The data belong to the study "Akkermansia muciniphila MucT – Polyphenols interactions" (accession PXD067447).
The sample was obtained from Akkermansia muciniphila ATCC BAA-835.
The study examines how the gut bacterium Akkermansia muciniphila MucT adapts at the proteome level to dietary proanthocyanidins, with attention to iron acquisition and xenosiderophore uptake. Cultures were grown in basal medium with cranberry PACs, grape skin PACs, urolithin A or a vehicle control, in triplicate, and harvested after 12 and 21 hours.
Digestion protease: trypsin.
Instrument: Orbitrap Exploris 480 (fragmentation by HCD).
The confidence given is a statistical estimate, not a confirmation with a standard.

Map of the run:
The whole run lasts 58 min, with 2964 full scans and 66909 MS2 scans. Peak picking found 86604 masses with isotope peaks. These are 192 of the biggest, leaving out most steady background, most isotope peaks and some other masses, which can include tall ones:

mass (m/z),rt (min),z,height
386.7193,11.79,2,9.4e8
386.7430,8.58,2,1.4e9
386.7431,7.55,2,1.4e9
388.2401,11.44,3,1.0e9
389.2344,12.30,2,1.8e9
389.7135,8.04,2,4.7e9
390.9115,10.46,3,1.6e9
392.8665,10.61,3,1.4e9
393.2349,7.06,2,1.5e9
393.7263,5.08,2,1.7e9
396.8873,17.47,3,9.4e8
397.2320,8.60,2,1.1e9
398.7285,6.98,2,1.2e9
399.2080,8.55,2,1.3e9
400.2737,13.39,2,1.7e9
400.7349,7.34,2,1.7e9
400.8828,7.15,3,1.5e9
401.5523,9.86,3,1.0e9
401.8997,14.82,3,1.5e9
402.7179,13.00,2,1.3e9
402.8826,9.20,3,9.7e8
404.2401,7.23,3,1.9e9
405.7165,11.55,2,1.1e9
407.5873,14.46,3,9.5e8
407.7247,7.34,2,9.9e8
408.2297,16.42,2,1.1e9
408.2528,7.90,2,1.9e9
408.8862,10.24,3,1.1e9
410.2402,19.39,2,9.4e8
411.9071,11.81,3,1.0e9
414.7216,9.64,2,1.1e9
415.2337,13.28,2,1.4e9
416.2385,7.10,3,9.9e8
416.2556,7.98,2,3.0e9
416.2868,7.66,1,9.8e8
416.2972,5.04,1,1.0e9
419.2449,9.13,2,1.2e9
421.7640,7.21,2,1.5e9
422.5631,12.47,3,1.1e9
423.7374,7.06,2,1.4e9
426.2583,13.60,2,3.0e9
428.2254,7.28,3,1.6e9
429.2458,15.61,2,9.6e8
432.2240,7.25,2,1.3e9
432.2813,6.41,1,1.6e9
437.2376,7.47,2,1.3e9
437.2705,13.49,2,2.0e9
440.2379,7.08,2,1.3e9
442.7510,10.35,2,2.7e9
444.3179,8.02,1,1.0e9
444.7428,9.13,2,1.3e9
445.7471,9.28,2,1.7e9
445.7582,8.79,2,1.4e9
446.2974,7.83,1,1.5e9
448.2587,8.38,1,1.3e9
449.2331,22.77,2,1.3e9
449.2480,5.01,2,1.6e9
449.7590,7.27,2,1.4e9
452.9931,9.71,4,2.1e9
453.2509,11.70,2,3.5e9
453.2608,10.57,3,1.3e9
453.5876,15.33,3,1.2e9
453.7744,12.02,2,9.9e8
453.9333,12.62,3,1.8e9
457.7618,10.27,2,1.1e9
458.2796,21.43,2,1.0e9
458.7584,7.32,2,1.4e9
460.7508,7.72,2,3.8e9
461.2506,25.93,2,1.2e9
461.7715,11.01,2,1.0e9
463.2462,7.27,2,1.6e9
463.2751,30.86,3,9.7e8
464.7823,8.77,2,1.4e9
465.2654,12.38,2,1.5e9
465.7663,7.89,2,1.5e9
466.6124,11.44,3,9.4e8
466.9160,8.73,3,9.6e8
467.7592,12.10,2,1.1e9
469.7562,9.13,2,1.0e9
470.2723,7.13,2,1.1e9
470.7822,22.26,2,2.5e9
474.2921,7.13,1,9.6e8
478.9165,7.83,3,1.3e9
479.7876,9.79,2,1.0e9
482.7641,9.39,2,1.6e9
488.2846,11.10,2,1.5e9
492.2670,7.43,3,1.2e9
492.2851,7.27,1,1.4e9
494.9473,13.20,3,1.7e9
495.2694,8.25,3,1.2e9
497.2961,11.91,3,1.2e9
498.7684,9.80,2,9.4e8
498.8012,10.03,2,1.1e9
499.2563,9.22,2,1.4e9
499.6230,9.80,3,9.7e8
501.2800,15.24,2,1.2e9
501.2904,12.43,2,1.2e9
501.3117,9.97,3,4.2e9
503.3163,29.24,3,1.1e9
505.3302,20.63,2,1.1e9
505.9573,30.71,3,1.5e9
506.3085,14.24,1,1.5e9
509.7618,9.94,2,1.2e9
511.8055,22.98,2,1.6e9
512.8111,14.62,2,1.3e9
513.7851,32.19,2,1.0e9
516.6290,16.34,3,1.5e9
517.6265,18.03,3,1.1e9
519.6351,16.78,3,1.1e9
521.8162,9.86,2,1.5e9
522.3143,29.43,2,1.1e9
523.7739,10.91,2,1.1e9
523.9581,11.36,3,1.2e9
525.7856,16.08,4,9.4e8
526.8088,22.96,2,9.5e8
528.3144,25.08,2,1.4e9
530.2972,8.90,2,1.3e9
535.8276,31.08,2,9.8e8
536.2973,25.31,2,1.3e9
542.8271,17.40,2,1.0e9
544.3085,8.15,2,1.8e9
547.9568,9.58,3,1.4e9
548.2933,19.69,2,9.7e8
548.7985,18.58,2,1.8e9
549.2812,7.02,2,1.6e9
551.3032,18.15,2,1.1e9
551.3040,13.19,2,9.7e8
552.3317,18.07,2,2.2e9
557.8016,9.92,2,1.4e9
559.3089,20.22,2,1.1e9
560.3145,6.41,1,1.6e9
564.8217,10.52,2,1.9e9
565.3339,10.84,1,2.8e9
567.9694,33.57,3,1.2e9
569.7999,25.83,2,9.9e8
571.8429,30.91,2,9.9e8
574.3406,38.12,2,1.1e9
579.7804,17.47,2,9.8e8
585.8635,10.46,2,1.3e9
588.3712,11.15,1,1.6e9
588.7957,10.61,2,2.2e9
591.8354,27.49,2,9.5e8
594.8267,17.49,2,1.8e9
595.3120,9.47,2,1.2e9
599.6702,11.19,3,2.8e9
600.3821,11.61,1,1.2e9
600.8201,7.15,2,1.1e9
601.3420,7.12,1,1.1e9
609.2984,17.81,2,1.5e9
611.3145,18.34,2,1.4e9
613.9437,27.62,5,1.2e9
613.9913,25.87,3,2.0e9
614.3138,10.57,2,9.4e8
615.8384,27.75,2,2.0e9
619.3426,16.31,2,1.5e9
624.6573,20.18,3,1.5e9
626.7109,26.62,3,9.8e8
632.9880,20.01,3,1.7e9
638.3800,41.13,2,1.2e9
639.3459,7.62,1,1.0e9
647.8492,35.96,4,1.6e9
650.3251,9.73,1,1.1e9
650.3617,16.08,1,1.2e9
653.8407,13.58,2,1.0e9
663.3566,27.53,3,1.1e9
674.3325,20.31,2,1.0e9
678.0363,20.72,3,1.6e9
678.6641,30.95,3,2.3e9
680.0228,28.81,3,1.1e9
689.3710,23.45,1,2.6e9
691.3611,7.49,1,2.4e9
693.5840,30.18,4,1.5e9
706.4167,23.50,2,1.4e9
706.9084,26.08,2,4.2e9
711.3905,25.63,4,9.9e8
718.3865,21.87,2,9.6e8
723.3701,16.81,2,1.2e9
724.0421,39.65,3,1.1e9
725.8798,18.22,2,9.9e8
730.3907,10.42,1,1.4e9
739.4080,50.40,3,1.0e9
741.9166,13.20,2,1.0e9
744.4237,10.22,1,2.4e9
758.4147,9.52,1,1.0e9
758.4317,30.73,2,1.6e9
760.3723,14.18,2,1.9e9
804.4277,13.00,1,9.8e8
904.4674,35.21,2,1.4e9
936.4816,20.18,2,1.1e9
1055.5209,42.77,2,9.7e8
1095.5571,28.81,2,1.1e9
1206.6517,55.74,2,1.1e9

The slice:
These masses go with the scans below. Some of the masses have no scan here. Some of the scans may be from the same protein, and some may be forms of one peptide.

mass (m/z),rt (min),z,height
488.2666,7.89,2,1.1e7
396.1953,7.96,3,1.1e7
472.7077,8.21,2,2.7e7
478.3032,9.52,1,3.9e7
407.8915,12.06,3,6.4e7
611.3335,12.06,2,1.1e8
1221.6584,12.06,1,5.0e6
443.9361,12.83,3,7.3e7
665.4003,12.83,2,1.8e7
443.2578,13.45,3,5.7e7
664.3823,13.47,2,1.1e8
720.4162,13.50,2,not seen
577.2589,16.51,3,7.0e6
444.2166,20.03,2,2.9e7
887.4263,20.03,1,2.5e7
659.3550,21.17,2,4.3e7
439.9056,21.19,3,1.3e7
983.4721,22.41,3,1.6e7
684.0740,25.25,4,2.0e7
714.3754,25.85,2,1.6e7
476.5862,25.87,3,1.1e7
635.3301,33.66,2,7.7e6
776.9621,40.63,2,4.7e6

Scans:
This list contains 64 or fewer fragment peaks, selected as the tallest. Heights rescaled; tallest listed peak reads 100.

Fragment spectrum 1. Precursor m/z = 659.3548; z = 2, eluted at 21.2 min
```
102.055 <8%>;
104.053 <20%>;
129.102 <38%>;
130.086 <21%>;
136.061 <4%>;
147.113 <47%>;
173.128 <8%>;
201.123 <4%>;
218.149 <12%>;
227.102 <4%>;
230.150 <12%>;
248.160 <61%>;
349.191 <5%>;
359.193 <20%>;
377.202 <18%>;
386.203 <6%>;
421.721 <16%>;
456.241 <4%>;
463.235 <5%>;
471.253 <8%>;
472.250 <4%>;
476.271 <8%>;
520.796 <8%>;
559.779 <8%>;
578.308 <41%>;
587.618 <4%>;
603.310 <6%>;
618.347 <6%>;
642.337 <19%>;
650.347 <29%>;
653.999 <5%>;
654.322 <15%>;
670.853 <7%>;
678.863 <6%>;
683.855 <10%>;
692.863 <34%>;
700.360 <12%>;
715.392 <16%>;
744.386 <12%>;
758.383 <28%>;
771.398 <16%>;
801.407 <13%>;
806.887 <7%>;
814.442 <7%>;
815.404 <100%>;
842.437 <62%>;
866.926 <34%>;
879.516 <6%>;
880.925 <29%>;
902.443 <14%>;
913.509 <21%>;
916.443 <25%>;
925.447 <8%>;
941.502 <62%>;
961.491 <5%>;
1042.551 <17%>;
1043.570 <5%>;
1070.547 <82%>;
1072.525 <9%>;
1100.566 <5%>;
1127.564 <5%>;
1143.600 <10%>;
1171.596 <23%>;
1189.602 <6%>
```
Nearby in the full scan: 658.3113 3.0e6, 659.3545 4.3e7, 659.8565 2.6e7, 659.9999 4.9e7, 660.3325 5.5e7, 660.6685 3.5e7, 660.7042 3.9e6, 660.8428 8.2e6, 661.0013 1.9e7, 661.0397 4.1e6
Assignment: SIRDVEAAVETK
Est. probability: 99%
Protein: Uncharacterized protein (Amuc_0574, B2UPD4)
Ions assigned: 147.113 (y1) | 248.160 (y2) | 377.202 (y3) | 476.271 (y4) | 618.347 (y6) | 961.491 (y9) | 201.123 (b2) | 472.250 (b4) | 700.360 (b6) | 771.398 (b7) | 386.203 (b7^2) | 842.437 (b8) | 421.721 (b8^2) | 941.502 (b9) | 471.253 (b9^2) | 1070.547 (b10) | 1171.596 (b11) | 129.102 (y1-18) | 130.086 (y1-17) | 230.150 (y2-18) | 359.193 (y3-18) | 1100.566 (y10-17) | 173.128 (a2) | 814.442 (a8) | 913.509 (a9) | 1042.551 (a10) | 1143.600 (a11) | 650.347 (p-18^2) | 102.055 (immonium E)

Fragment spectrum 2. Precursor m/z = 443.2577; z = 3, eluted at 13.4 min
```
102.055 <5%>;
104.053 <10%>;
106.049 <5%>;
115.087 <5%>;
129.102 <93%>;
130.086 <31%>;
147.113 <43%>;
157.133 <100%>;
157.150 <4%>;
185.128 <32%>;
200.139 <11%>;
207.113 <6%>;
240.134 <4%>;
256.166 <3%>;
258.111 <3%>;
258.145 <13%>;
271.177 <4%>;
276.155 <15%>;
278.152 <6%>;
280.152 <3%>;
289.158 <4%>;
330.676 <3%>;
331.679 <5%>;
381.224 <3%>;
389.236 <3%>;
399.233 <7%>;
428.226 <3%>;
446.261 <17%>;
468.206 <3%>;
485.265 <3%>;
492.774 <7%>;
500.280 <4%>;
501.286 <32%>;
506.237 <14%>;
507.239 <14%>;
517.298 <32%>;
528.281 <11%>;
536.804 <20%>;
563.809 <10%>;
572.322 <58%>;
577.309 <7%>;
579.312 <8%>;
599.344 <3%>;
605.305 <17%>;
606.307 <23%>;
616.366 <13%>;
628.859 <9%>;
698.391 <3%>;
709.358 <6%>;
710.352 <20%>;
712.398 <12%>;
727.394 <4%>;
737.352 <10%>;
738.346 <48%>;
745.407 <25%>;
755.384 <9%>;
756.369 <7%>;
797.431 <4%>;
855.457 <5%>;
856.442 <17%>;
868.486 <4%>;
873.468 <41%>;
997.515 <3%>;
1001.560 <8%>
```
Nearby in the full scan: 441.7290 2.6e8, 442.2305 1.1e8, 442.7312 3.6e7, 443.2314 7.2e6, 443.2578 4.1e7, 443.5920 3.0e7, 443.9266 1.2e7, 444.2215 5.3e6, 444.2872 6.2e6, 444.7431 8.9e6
Assignment: ALAAKQEVAGIEK
Est. probability: 99%
Protein: Uncharacterized protein (Amuc_0574, B2UPD4)
Ions assigned: 147.113 (y1) | 276.155 (y2) | 389.236 (y3) | 446.261 (y4) | 517.298 (y5) | 616.366 (y6) | 745.407 (y7) | 873.468 (y8) | 1001.560 (y9) | 501.286 (y9^2) | 536.804 (y10^2) | 572.322 (y11^2) | 628.859 (y12^2) | 185.128 (b2) | 256.166 (b3) | 712.398 (b7) | 129.102 (y1-18) | 130.086 (y1-17) | 258.145 (y2-18) | 599.344 (y6-17) | 727.394 (y7-18) | 855.457 (y8-18) | 856.442 (y8-17) | 492.774 (y9-17^2) | 563.809 (y11-17^2) | 157.133 (a2) | 200.139 (int. AK) | 271.177 (int. AAK) | 399.233 (int. AAKQ) | 102.055 (immonium E)

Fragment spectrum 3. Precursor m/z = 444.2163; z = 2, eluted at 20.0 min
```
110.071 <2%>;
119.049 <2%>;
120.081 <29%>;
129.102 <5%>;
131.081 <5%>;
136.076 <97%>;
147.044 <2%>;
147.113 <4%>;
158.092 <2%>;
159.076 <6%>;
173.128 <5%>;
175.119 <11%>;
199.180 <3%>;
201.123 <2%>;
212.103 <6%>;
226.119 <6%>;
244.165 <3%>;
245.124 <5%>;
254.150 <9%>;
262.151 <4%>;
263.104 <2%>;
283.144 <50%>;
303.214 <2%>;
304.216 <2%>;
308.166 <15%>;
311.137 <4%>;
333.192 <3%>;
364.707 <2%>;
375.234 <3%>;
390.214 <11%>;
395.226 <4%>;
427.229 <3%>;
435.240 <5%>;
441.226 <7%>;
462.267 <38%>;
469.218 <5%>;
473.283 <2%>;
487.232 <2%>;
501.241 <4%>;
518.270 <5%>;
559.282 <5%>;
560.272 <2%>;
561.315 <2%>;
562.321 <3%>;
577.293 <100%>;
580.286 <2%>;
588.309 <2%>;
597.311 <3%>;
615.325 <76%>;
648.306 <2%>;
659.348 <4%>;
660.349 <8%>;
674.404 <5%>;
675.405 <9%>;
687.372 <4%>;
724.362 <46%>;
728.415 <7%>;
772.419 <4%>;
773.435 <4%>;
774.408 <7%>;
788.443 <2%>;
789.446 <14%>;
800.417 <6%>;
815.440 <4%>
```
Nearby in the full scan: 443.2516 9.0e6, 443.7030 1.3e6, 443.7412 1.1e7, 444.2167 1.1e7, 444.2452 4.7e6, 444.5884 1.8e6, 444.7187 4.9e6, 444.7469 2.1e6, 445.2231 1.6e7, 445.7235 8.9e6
Assignment: YFDSLSR
Est. probability: 99%
Protein: Rad50/SbcC-type AAA domain-containing protein (Amuc_0328, B2UMW2)
Ions assigned: 175.119 (y1) | 262.151 (y2) | 375.234 (y3) | 462.267 (y4) | 577.293 (y5) | 724.362 (y6) | 311.137 (b2) | 158.092 (y1-17) | 245.124 (y2-17) | 559.282 (y5-18) | 560.272 (y5-17) | 283.144 (a2) | 173.128 (int. SL-28) | 201.123 (int. SL) | 263.104 (int. FD) | 120.081 (immonium F) | 136.076 (immonium Y)
Likely also present: ASIPQGWK/2 at m/z 443.74, with 147.113 (y1) | 159.076 (b2) | 333.192 (y2) | 390.214 (y3) | 518.270 (y4) | 615.325 (y5) | 815.440 (y7)

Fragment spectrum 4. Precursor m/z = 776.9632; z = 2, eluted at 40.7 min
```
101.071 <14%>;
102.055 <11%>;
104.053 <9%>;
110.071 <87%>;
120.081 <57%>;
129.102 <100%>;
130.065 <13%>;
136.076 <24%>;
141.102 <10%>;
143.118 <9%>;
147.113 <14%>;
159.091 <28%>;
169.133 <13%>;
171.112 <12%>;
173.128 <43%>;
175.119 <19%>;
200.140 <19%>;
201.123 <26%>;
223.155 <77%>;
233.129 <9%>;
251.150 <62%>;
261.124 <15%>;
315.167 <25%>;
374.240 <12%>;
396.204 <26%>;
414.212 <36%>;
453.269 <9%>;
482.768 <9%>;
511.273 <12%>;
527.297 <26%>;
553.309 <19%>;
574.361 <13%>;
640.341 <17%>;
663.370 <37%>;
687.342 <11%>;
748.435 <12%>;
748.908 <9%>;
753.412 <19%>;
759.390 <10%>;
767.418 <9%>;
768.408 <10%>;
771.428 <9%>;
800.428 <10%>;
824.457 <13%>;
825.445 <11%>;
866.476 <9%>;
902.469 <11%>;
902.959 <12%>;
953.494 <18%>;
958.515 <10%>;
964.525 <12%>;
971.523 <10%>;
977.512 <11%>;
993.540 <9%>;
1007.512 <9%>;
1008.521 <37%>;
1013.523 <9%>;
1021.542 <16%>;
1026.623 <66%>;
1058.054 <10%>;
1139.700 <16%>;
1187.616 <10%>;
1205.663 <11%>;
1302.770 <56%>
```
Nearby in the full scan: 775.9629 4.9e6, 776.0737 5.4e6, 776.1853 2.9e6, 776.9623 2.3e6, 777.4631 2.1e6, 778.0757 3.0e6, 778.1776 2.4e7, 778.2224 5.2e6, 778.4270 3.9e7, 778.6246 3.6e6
Assignment: HIYLPELLSINIK
Est. probability: 99%
Protein: Rad50/SbcC-type AAA domain-containing protein (Amuc_0328, B2UMW2)
Ions assigned: 147.113 (y1) | 374.240 (y3) | 574.361 (y5) | 1026.623 (y9) | 1139.700 (y10) | 1302.770 (y11) | 251.150 (b2) | 414.212 (b3) | 527.297 (b4) | 866.476 (b7) | 129.102 (y1-18) | 396.204 (b3-18) | 223.155 (a2) | 315.167 (int. SIN) | 453.269 (int. LPEL) | 102.055 (immonium E) | 110.071 (immonium H) | 136.076 (immonium Y)

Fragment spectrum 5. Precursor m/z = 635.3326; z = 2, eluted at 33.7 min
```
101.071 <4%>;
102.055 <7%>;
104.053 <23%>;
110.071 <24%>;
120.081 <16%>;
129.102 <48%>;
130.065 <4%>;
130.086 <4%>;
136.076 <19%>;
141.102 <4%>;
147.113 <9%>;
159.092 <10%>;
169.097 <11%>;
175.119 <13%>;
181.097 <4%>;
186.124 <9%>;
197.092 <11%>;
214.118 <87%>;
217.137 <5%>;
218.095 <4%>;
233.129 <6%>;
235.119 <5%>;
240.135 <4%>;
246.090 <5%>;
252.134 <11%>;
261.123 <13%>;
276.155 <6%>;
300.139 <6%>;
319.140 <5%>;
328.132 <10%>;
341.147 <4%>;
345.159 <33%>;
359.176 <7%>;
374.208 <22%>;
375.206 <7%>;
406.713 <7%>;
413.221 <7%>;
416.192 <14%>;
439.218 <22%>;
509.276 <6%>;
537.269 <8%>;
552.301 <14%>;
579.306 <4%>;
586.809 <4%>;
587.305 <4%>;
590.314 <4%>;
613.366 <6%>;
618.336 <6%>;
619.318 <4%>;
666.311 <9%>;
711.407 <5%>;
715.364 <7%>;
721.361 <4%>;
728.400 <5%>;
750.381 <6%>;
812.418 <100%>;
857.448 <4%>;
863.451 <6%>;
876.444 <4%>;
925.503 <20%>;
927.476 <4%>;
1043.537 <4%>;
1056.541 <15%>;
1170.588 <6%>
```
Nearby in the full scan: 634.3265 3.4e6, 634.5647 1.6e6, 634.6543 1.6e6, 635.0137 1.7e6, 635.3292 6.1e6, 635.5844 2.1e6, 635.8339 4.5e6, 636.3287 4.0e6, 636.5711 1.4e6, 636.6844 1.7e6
Assignment: VNMLPYLYEK
Est. probability: 99%
Protein: Rad50/SbcC-type AAA domain-containing protein (Amuc_0328, B2UMW2)
Ions assigned: 147.113 (y1) | 276.155 (y2) | 439.218 (y3) | 552.301 (y4) | 715.364 (y5) | 812.418 (y6) | 406.713 (y6^2) | 925.503 (y7) | 1056.541 (y8) | 1170.588 (y9) | 214.118 (b2) | 345.159 (b3) | 129.102 (y1-18) | 130.086 (y1-17) | 197.092 (b2-17) | 328.132 (b3-17) | 186.124 (a2) | 218.095 (int. NM-28) | 233.129 (int. PY-28) | 246.090 (int. NM) | 261.123 (int. PY) | 359.176 (int. NML) | 374.208 (int. LPY) | 537.269 (int. PYLY) | 666.311 (int. PYLYE) | 102.055 (immonium E) | 104.053 (immonium M) | 136.076 (immonium Y)

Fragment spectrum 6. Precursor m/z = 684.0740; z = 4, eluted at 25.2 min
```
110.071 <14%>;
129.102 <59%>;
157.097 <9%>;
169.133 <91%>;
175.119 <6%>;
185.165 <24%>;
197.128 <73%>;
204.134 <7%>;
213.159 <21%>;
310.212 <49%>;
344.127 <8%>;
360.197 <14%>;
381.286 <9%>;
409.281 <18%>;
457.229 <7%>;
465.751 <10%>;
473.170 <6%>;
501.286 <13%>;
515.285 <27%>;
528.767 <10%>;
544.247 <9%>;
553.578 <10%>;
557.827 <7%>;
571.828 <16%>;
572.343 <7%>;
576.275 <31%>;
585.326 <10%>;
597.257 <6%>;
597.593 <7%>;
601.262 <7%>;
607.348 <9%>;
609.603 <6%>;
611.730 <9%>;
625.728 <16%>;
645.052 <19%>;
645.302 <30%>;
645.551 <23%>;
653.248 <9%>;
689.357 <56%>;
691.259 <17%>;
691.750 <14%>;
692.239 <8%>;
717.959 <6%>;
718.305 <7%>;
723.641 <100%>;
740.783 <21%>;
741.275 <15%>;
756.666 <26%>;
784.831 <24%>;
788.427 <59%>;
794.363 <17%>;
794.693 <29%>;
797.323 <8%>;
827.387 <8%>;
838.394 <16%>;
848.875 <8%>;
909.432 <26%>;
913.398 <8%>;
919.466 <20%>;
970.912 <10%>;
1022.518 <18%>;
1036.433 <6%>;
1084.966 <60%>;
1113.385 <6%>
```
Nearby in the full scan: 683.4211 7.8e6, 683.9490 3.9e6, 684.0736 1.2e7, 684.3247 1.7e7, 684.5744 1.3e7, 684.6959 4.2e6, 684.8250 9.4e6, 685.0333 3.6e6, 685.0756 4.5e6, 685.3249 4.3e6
Assignment: GVPVIVPMDE(-h2o)KGH(ox)CGGCHMVITDNAR
Est. probability: 55%
Other possibilities: GVPVIVPMDE(-h2o)KGHCGGCH(ox)MVITDNAR (15%); GVPVIVPM(ox)DE(-h2o)KGHCGGCHMVITDNAR (5%)
Positional isomers that this scan does not fully resolve.
Protein: Uncharacterized protein (Amuc_0574, B2UPD4), if the peptide is right
Ions assigned (top candidate): 175.119 (y1) | 360.197 (y3) | 576.275 (y5) | 689.357 (y6) | 788.427 (y7) | 919.466 (y8) | 528.767 (y9^2) | 913.398 (y17^2) | 970.912 (y18^2) | 1036.433 (y19^2) | 1084.966 (y20^2) | 723.641 (y20^3) | 756.666 (y21^3) | 794.363 (y22^3) | 827.387 (y23^3) | 645.052 (y24^4) | 157.097 (b2) | 784.831 (y15-18^2) | 848.875 (y16-18^2) | 129.102 (a2) | 169.133 (int. VP-28) | 185.165 (int. VI-28) | 197.128 (int. VP) | 213.159 (int. VI) | 310.212 (int. PVI) | 344.127 (int. PMD) | 409.281 (int. VPVI) | 110.071 (immonium H) | 645.302 (y24^4 M+1) | 645.551 (y24^4 M+2) | 794.693 (y22^3 M+1)

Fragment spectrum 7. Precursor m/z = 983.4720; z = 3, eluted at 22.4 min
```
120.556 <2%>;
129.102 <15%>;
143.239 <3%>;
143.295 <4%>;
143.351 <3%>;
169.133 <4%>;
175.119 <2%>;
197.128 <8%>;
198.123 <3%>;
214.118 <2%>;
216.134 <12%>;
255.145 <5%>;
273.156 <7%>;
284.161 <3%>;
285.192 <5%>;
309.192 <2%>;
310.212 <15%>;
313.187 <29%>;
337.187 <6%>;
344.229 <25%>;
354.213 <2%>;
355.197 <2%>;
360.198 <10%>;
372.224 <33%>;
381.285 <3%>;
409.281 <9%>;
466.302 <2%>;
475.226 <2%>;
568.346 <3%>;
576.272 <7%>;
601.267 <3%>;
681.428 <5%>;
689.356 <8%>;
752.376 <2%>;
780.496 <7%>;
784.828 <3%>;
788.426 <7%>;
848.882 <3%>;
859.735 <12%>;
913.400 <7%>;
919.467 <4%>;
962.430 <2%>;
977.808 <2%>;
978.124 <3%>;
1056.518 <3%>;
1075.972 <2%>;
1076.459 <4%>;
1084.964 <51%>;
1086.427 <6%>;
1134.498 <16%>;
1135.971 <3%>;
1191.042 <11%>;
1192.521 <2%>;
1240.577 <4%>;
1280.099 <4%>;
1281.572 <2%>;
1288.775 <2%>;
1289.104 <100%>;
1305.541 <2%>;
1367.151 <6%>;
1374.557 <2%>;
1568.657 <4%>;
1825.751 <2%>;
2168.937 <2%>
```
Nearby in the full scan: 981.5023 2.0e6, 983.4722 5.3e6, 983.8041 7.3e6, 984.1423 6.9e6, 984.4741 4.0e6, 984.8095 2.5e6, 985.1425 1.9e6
Assignment: no confident match

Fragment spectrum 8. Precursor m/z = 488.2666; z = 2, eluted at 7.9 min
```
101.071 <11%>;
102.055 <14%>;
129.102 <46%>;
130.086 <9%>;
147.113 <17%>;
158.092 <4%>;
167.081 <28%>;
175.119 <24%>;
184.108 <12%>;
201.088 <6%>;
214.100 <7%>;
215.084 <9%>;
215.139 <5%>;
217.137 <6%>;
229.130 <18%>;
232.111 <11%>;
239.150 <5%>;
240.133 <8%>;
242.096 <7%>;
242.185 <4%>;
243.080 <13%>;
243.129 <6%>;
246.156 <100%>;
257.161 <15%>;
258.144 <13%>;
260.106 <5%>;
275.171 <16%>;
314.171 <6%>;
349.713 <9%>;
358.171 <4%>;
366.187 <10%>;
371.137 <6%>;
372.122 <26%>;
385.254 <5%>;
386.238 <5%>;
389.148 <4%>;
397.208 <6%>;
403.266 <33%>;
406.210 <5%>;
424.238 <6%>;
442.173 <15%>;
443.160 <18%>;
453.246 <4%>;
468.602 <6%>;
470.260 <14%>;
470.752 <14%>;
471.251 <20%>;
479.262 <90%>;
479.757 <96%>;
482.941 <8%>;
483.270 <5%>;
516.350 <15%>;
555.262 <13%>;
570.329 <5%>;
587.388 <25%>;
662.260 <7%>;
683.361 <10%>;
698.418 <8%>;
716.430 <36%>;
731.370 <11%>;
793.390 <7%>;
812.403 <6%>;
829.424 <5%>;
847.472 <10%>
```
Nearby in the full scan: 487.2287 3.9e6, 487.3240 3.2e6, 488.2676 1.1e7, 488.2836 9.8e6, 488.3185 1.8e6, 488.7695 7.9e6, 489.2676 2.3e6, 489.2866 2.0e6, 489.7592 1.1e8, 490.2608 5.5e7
Assignment: QMEAIKQK
Est. probability: 99%
Protein: Uncharacterized protein (Amuc_0574, B2UPD4)
Ions assigned: 147.113 (y1) | 275.171 (y2) | 403.266 (y3) | 516.350 (y4) | 587.388 (y5) | 716.430 (y6) | 847.472 (y7) | 424.238 (y7^2) | 260.106 (b2) | 389.148 (b3) | 829.424 (b7) | 129.102 (y1-18) | 130.086 (y1-17) | 257.161 (y2-18) | 258.144 (y2-17) | 385.254 (y3-18) | 386.238 (y3-17) | 698.418 (y6-18) | 349.713 (y6-18^2) | 242.096 (b2-18) | 243.080 (b2-17) | 371.137 (b3-18) | 372.122 (b3-17) | 442.173 (b4-18) | 443.160 (b4-17) | 555.262 (b5-18) | 812.403 (b7-17) | 406.210 (b7-18^2) | 101.071 (a1) | 232.111 (a2) | 479.262 (p-18^2) | 479.757 (p-17^2) | 201.088 (int. EA) | 242.185 (int. IK) | 314.171 (int. EAI) | 102.055 (immonium E)

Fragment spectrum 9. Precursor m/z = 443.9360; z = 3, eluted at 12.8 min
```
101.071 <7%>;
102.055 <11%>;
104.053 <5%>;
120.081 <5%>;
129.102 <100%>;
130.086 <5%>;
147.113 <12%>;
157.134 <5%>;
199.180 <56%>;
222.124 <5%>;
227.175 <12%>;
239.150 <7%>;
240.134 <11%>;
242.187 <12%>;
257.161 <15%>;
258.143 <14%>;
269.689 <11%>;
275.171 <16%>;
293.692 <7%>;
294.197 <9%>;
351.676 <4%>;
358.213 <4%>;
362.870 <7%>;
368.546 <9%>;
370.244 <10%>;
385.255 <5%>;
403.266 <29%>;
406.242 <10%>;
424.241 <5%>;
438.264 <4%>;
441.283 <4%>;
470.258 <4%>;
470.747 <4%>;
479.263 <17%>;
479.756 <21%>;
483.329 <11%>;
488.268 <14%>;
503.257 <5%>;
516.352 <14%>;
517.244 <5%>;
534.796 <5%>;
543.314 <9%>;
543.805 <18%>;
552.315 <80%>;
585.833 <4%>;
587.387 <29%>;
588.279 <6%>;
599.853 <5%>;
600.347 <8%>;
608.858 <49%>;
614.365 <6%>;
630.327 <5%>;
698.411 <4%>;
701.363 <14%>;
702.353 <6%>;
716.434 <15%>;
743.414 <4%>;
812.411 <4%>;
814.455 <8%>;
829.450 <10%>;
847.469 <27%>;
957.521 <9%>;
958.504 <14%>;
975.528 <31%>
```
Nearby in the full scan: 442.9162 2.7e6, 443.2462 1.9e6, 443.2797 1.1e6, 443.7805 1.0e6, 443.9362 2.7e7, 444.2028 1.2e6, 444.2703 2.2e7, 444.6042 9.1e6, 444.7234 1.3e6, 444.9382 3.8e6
Against scan 8, this peptide measures about 354.27 Da heavier. The peaks in common include scan 8's y1, y2, y3, y4, y5, y6, y7 and y7^2. Shifted by that mass: scan 8's b2 to 614.365 (b5 here), b3 to 743.414 (b6 here).
Assignment: LLKQMEAIKQK
Est. probability: 99%
Protein: Uncharacterized protein (Amuc_0574, B2UPD4)
Ions assigned: 147.113 (y1) | 275.171 (y2) | 403.266 (y3) | 516.352 (y4) | 587.387 (y5) | 294.197 (y5^2) | 716.434 (y6) | 847.469 (y7) | 424.241 (y7^2) | 975.528 (y8) | 488.268 (y8^2) | 552.315 (y9^2) | 368.546 (y9^3) | 608.858 (y10^2) | 406.242 (y10^3) | 227.175 (b2) | 483.329 (b4) | 614.365 (b5) | 743.414 (b6) | 814.455 (b7) | 129.102 (y1-18) | 130.086 (y1-17) | 257.161 (y2-18) | 258.143 (y2-17) | 385.255 (y3-18) | 957.521 (y8-18) | 958.504 (y8-17) | 479.263 (y8-18^2) | 479.756 (y8-17^2) | 543.314 (y9-18^2) | 543.805 (y9-17^2) | 599.853 (y10-18^2) | 600.347 (y10-17^2) | 199.180 (a2) | 438.264 (p-17^3) | 242.187 (int. LK) | 370.244 (int. LKQ) | 441.283 (int. AIKQ) | 517.244 (int. KQME) | 101.071 (immonium Q) | 102.055 (immonium E) | 104.053 (immonium M)

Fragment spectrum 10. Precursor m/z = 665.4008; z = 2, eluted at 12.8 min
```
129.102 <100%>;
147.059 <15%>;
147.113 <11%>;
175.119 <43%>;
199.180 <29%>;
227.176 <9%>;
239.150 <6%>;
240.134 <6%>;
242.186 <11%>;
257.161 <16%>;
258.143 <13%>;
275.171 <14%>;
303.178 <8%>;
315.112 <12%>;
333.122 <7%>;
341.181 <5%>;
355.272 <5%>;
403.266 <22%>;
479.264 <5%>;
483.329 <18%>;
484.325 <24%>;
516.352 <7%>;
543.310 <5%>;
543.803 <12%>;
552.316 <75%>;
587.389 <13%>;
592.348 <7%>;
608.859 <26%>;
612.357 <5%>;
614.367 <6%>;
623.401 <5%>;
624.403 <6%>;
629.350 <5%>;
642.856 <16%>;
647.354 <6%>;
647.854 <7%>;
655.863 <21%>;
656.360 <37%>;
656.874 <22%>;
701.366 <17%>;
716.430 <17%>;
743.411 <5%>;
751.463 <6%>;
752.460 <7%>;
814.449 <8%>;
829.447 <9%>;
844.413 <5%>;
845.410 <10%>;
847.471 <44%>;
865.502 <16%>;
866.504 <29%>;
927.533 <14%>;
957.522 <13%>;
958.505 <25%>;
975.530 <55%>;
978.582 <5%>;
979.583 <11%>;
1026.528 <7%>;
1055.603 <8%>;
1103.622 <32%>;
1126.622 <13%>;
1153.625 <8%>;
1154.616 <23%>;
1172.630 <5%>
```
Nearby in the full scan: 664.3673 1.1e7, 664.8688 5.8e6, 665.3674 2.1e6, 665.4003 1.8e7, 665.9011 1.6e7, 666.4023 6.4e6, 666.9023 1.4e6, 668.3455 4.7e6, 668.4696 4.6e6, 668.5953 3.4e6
The same neutral mass as scan 9, in a different charge state and at about the same time. Shared peaks include that scan's y3, y4, y5, y6, y7, y8, y9^2 and y10^2.
Assignment: LLKQMEAIKQK
Est. probability: 99%
Protein: Uncharacterized protein (Amuc_0574, B2UPD4)
Ions assigned: 147.113 (y1) | 275.171 (y2) | 403.266 (y3) | 516.352 (y4) | 587.389 (y5) | 716.430 (y6) | 847.471 (y7) | 975.530 (y8) | 1103.622 (y9) | 552.316 (y9^2) | 608.859 (y10^2) | 227.176 (b2) | 355.272 (b3) | 483.329 (b4) | 614.367 (b5) | 743.411 (b6) | 814.449 (b7) | 927.533 (b8) | 592.348 (b10^2) | 129.102 (y1-18) | 257.161 (y2-18) | 258.143 (y2-17) | 957.522 (y8-18) | 958.505 (y8-17) | 479.264 (y8-18^2) | 543.310 (y9-18^2) | 543.803 (y9-17^2) | 199.180 (a2) | 242.186 (int. LK)

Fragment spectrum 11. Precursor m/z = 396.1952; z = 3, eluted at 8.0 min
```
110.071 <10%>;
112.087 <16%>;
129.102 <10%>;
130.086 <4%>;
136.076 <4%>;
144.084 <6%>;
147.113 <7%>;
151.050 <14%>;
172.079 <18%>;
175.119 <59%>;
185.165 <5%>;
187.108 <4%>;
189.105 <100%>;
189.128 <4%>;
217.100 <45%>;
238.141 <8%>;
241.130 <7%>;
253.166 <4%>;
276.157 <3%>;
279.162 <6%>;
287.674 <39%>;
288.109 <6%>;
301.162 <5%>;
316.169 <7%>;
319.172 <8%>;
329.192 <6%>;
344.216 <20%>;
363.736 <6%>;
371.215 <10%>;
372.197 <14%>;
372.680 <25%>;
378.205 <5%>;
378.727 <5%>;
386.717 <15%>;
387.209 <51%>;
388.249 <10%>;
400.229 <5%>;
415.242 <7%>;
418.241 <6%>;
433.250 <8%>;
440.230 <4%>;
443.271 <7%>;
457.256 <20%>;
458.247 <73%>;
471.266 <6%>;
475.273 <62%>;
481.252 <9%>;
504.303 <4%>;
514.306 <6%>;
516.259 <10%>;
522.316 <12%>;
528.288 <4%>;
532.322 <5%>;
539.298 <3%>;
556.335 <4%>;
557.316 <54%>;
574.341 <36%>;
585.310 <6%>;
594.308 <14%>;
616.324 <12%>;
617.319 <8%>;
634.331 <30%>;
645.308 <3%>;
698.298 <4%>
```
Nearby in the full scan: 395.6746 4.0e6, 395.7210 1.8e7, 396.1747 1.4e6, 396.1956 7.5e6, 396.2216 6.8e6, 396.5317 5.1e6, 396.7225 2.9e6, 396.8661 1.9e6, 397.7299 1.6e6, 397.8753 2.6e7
Assignment: unknown

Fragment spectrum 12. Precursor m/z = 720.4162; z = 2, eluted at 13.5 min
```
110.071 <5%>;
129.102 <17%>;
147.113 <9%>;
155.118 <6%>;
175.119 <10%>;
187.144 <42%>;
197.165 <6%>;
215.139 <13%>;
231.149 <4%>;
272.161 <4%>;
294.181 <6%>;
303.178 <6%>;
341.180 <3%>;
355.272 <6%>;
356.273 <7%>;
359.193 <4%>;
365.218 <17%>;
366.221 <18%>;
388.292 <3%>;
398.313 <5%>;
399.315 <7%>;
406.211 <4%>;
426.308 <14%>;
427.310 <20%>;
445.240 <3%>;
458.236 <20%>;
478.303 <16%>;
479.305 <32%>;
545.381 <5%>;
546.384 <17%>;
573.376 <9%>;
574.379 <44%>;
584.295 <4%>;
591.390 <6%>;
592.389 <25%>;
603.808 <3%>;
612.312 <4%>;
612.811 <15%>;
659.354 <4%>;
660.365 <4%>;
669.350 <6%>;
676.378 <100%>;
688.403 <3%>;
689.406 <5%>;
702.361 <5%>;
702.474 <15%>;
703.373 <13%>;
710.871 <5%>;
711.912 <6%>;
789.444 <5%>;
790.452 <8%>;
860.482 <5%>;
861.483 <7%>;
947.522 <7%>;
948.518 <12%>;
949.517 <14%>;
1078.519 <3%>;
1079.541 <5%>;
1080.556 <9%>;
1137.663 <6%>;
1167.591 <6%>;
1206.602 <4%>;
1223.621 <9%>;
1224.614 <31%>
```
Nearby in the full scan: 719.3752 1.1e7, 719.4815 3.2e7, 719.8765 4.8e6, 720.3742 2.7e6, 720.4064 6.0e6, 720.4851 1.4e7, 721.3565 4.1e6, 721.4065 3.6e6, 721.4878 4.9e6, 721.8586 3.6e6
Assignment: LRKELASLPEQR
Est. probability: 45%
Other possibilities: GIRVRQAQVNNGK (5%)
The fragments do not clearly separate these candidates.
Protein: Uncharacterized protein (Amuc_0574, B2UPD4), if the peptide is right
Ions assigned (top candidate): 175.119 (y1) | 303.178 (y2) | 1137.663 (b10) | 711.912 (p-17^2)
Likely also present: TLGSMSATGQDKIK/2 at m/z 718.87, with 147.113 (y1) | 215.139 (b2) | 272.161 (b3) | 359.193 (b4) | 388.292 (y3) | 688.403 (y6) | 789.444 (y7) | 860.482 (y8) | 947.522 (y9)

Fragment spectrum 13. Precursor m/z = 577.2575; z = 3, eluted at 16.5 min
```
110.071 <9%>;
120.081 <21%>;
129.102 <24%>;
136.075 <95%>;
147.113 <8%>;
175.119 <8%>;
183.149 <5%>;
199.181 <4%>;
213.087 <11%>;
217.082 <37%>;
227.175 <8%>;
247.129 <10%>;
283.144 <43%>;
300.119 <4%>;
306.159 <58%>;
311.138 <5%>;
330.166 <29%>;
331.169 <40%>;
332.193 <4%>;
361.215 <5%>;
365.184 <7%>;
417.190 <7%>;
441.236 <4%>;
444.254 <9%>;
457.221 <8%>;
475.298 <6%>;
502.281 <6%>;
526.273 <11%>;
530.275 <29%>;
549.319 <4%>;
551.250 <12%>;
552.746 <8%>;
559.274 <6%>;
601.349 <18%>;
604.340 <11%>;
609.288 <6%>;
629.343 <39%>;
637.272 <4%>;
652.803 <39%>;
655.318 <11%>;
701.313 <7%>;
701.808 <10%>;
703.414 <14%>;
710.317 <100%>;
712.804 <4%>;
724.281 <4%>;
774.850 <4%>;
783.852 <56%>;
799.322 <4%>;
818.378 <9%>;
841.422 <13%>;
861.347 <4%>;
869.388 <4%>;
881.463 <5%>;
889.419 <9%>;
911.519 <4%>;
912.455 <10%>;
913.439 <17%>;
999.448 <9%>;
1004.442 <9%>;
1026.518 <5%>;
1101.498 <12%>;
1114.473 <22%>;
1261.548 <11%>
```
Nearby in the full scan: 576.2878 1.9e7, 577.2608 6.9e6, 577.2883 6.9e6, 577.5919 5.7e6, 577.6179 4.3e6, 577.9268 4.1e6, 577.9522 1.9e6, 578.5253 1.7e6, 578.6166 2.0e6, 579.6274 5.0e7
Assignment: YFDSLSRHSSEDMR
Est. probability: 99%
Protein: Rad50/SbcC-type AAA domain-containing protein (Amuc_0328, B2UMW2)
Ions assigned: 175.119 (y1) | 306.159 (y2) | 861.347 (y7) | 552.746 (y9^2) | 609.288 (y10^2) | 652.803 (y11^2) | 710.317 (y12^2) | 783.852 (y13^2) | 311.138 (b2) | 712.804 (b12^2) | 999.448 (y8-18) | 701.313 (y12-18^2) | 701.808 (y12-17^2) | 774.850 (y13-18^2) | 283.144 (a2) | 217.082 (int. SE) | 444.254 (int. SLSR) | 110.071 (immonium H) | 120.081 (immonium F) | 136.075 (immonium Y)

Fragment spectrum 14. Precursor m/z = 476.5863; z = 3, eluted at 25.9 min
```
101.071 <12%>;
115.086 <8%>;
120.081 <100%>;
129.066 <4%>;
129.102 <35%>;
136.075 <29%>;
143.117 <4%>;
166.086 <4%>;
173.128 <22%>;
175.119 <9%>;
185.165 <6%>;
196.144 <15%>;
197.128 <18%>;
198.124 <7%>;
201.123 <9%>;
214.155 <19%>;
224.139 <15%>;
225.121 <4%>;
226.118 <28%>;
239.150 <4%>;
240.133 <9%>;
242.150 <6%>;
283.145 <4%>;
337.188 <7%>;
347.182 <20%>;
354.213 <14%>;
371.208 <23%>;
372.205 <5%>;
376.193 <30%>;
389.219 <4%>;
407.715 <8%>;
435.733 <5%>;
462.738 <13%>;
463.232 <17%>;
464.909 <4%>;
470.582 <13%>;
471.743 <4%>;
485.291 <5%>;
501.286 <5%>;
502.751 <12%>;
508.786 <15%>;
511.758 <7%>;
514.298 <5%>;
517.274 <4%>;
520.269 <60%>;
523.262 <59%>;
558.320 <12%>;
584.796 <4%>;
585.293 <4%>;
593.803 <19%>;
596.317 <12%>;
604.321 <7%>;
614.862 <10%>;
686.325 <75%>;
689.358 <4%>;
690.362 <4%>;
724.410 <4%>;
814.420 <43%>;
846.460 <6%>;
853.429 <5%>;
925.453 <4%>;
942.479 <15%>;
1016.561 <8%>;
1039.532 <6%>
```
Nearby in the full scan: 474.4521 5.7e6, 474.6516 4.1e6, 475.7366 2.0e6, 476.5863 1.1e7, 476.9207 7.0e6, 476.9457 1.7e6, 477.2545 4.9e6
Assignment: QLFPQKYFSNR
Est. probability: 99%
Protein: Rad50/SbcC-type AAA domain-containing protein (Amuc_0328, B2UMW2)
Ions assigned: 175.119 (y1) | 376.193 (y3) | 523.262 (y4) | 686.325 (y5) | 814.420 (y6) | 407.715 (y6^2) | 942.479 (y7) | 471.743 (y7^2) | 1039.532 (y8) | 520.269 (y8^2) | 347.182 (y8^3) | 593.803 (y9^2) | 242.150 (b2) | 389.219 (b3) | 925.453 (y7-17) | 462.738 (y7-18^2) | 463.232 (y7-17^2) | 511.758 (y8-17^2) | 584.796 (y9-18^2) | 585.293 (y9-17^2) | 224.139 (b2-18) | 225.121 (b2-17) | 371.208 (b3-18) | 596.317 (b5-18) | 724.410 (b6-18) | 101.071 (a1) | 214.155 (a2) | 470.582 (p-18^3) | 198.124 (int. PQ-28) | 226.118 (int. PQ) | 354.213 (int. PQK) | 517.274 (int. PQKY) | 120.081 (immonium F) | 136.075 (immonium Y)

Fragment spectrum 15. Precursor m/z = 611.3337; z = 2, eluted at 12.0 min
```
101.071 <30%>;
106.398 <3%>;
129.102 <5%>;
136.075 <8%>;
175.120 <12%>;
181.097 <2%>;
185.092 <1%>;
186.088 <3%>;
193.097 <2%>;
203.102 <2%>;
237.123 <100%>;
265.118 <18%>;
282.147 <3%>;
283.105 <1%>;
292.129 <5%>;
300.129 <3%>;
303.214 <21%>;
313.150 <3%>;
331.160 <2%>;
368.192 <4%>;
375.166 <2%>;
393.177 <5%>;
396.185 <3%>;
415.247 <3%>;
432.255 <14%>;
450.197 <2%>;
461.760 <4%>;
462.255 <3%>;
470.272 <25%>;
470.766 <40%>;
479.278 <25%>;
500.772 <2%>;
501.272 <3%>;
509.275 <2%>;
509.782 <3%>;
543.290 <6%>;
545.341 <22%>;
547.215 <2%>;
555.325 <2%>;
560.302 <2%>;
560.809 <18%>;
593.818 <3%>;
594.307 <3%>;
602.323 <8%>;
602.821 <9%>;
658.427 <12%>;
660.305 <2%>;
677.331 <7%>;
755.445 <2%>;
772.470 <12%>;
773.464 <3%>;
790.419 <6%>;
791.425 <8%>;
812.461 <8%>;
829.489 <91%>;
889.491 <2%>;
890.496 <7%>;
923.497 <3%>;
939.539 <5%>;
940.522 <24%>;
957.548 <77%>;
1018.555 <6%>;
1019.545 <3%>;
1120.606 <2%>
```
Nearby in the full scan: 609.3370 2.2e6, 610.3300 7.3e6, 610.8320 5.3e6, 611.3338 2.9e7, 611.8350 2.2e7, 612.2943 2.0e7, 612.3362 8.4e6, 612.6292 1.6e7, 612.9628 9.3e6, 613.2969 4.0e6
Assignment: TYQGNIIEKR
Est. probability: 99%
Protein: Rad50/SbcC-type AAA domain-containing protein (Amuc_0328, B2UMW2)
Ions assigned: 175.120 (y1) | 303.214 (y2) | 432.255 (y3) | 545.341 (y4) | 658.427 (y5) | 772.470 (y6) | 829.489 (y7) | 415.247 (y7^2) | 957.548 (y8) | 479.278 (y8^2) | 1120.606 (y9) | 560.809 (y9^2) | 265.118 (b2) | 393.177 (b3) | 450.197 (b4) | 677.331 (b6) | 790.419 (b7) | 755.445 (y6-17) | 812.461 (y7-17) | 939.539 (y8-18) | 940.522 (y8-17) | 470.272 (y8-18^2) | 470.766 (y8-17^2) | 375.166 (b3-18) | 547.215 (b5-17) | 660.305 (b6-17) | 237.123 (a2) | 602.323 (p-18^2) | 602.821 (p-17^2) | 186.088 (int. QG) | 292.129 (int. YQ) | 300.129 (int. QGN) | 101.071 (immonium Q) | 136.075 (immonium Y)

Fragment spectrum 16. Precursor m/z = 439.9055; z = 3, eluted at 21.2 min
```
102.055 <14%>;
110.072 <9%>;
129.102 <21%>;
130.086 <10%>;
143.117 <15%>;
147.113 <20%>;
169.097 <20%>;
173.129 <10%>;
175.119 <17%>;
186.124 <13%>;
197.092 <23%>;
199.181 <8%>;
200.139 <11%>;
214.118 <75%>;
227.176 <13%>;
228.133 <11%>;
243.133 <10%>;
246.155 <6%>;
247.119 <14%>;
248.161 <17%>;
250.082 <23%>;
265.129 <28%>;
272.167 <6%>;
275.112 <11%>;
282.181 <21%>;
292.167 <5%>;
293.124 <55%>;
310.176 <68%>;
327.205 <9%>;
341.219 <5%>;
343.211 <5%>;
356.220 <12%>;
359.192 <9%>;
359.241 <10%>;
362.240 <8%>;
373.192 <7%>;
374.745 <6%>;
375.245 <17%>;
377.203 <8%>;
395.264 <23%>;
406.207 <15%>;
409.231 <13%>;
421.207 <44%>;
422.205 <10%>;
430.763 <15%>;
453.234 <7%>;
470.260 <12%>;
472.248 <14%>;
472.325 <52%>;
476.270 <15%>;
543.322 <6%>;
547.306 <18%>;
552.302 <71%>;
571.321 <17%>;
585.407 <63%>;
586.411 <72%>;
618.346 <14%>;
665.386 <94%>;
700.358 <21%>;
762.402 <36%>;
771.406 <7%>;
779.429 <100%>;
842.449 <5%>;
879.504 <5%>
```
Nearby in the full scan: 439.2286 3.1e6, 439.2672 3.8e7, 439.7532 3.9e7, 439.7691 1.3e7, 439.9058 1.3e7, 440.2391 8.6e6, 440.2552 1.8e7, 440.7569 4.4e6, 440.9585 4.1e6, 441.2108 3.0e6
The same neutral mass as scan 1, in a different charge state and at about the same time. Shared peaks include that scan's b4, b6, b7, y1, y2, y3, y4 and y6.
Assignment: SIRDVEAAVETK
Est. probability: 90%
Protein: Uncharacterized protein (Amuc_0574, B2UPD4)
Ions assigned: 147.113 (y1) | 248.161 (y2) | 377.203 (y3) | 476.270 (y4) | 547.306 (y5) | 618.346 (y6) | 472.248 (b4) | 571.321 (b5) | 700.358 (b6) | 771.406 (b7) | 129.102 (y1-18) | 130.086 (y1-17) | 359.192 (y3-18) | 173.129 (a2) | 543.322 (a5) | 102.055 (immonium E)
Likely also present: VNIIEYK/2 at m/z 439.75, with 214.118 (b2) | 310.176 (y2) | 327.205 (b3) | 552.302 (y4) | 665.386 (y5) | 779.429 (y6)

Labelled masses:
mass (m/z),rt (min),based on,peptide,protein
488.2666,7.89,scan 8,QMEAIKQK,Uncharacterized protein (B2UPD4)
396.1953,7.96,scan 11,unknown,-
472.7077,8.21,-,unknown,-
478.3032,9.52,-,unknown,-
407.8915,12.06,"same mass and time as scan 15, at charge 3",TYQGNIIEKR,Rad50/SbcC-type AAA domain-containing protein (B2UMW2)
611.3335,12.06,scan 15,TYQGNIIEKR,Rad50/SbcC-type AAA domain-containing protein (B2UMW2)
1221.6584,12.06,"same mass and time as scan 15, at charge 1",TYQGNIIEKR,Rad50/SbcC-type AAA domain-containing protein (B2UMW2)
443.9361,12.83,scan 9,LLKQMEAIKQK,Uncharacterized protein (B2UPD4)
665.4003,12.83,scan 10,LLKQMEAIKQK,Uncharacterized protein (B2UPD4)
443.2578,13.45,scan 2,ALAAKQEVAGIEK,Uncharacterized protein (B2UPD4)
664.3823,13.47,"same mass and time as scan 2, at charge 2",ALAAKQEVAGIEK,Uncharacterized protein (B2UPD4)
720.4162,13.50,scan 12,LRKELASLPEQR (only a guess),"Uncharacterized protein (B2UPD4), if the peptide is right"
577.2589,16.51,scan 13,YFDSLSRHSSEDMR,Rad50/SbcC-type AAA domain-containing protein (B2UMW2)
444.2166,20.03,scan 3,YFDSLSR,Rad50/SbcC-type AAA domain-containing protein (B2UMW2)
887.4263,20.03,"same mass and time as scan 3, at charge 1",YFDSLSR,Rad50/SbcC-type AAA domain-containing protein (B2UMW2)
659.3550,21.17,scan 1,SIRDVEAAVETK,Uncharacterized protein (B2UPD4)
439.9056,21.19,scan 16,SIRDVEAAVETK,Uncharacterized protein (B2UPD4)
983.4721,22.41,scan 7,unknown,-
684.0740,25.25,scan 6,GVPVIVPMDE(-h2o)KGH(ox)CGGCHMVITDNAR (uncertain),"Uncharacterized protein (B2UPD4), if the peptide is right"
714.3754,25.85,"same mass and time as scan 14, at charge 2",QLFPQKYFSNR,Rad50/SbcC-type AAA domain-containing protein (B2UMW2)
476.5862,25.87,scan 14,QLFPQKYFSNR,Rad50/SbcC-type AAA domain-containing protein (B2UMW2)
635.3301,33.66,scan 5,VNMLPYLYEK,Rad50/SbcC-type AAA domain-containing protein (B2UMW2)
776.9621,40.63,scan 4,HIYLPELLSINIK,Rad50/SbcC-type AAA domain-containing protein (B2UMW2)

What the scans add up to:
- Scans 1, 2, 8, 9, 10 and 16: 4 peptides of Uncharacterized protein (Amuc_0574, B2UPD4). These scans cover residues 42-77 of its 239 residues. Scans 6 and 12 may belong here too.
- Scans 3, 4, 5, 13, 14 and 15: 6 peptides of Rad50/SbcC-type AAA domain-containing protein (Amuc_0328, B2UMW2). These scans cover residues 4-16, 70-90, 154-163 and 231-244 of its 671 residues.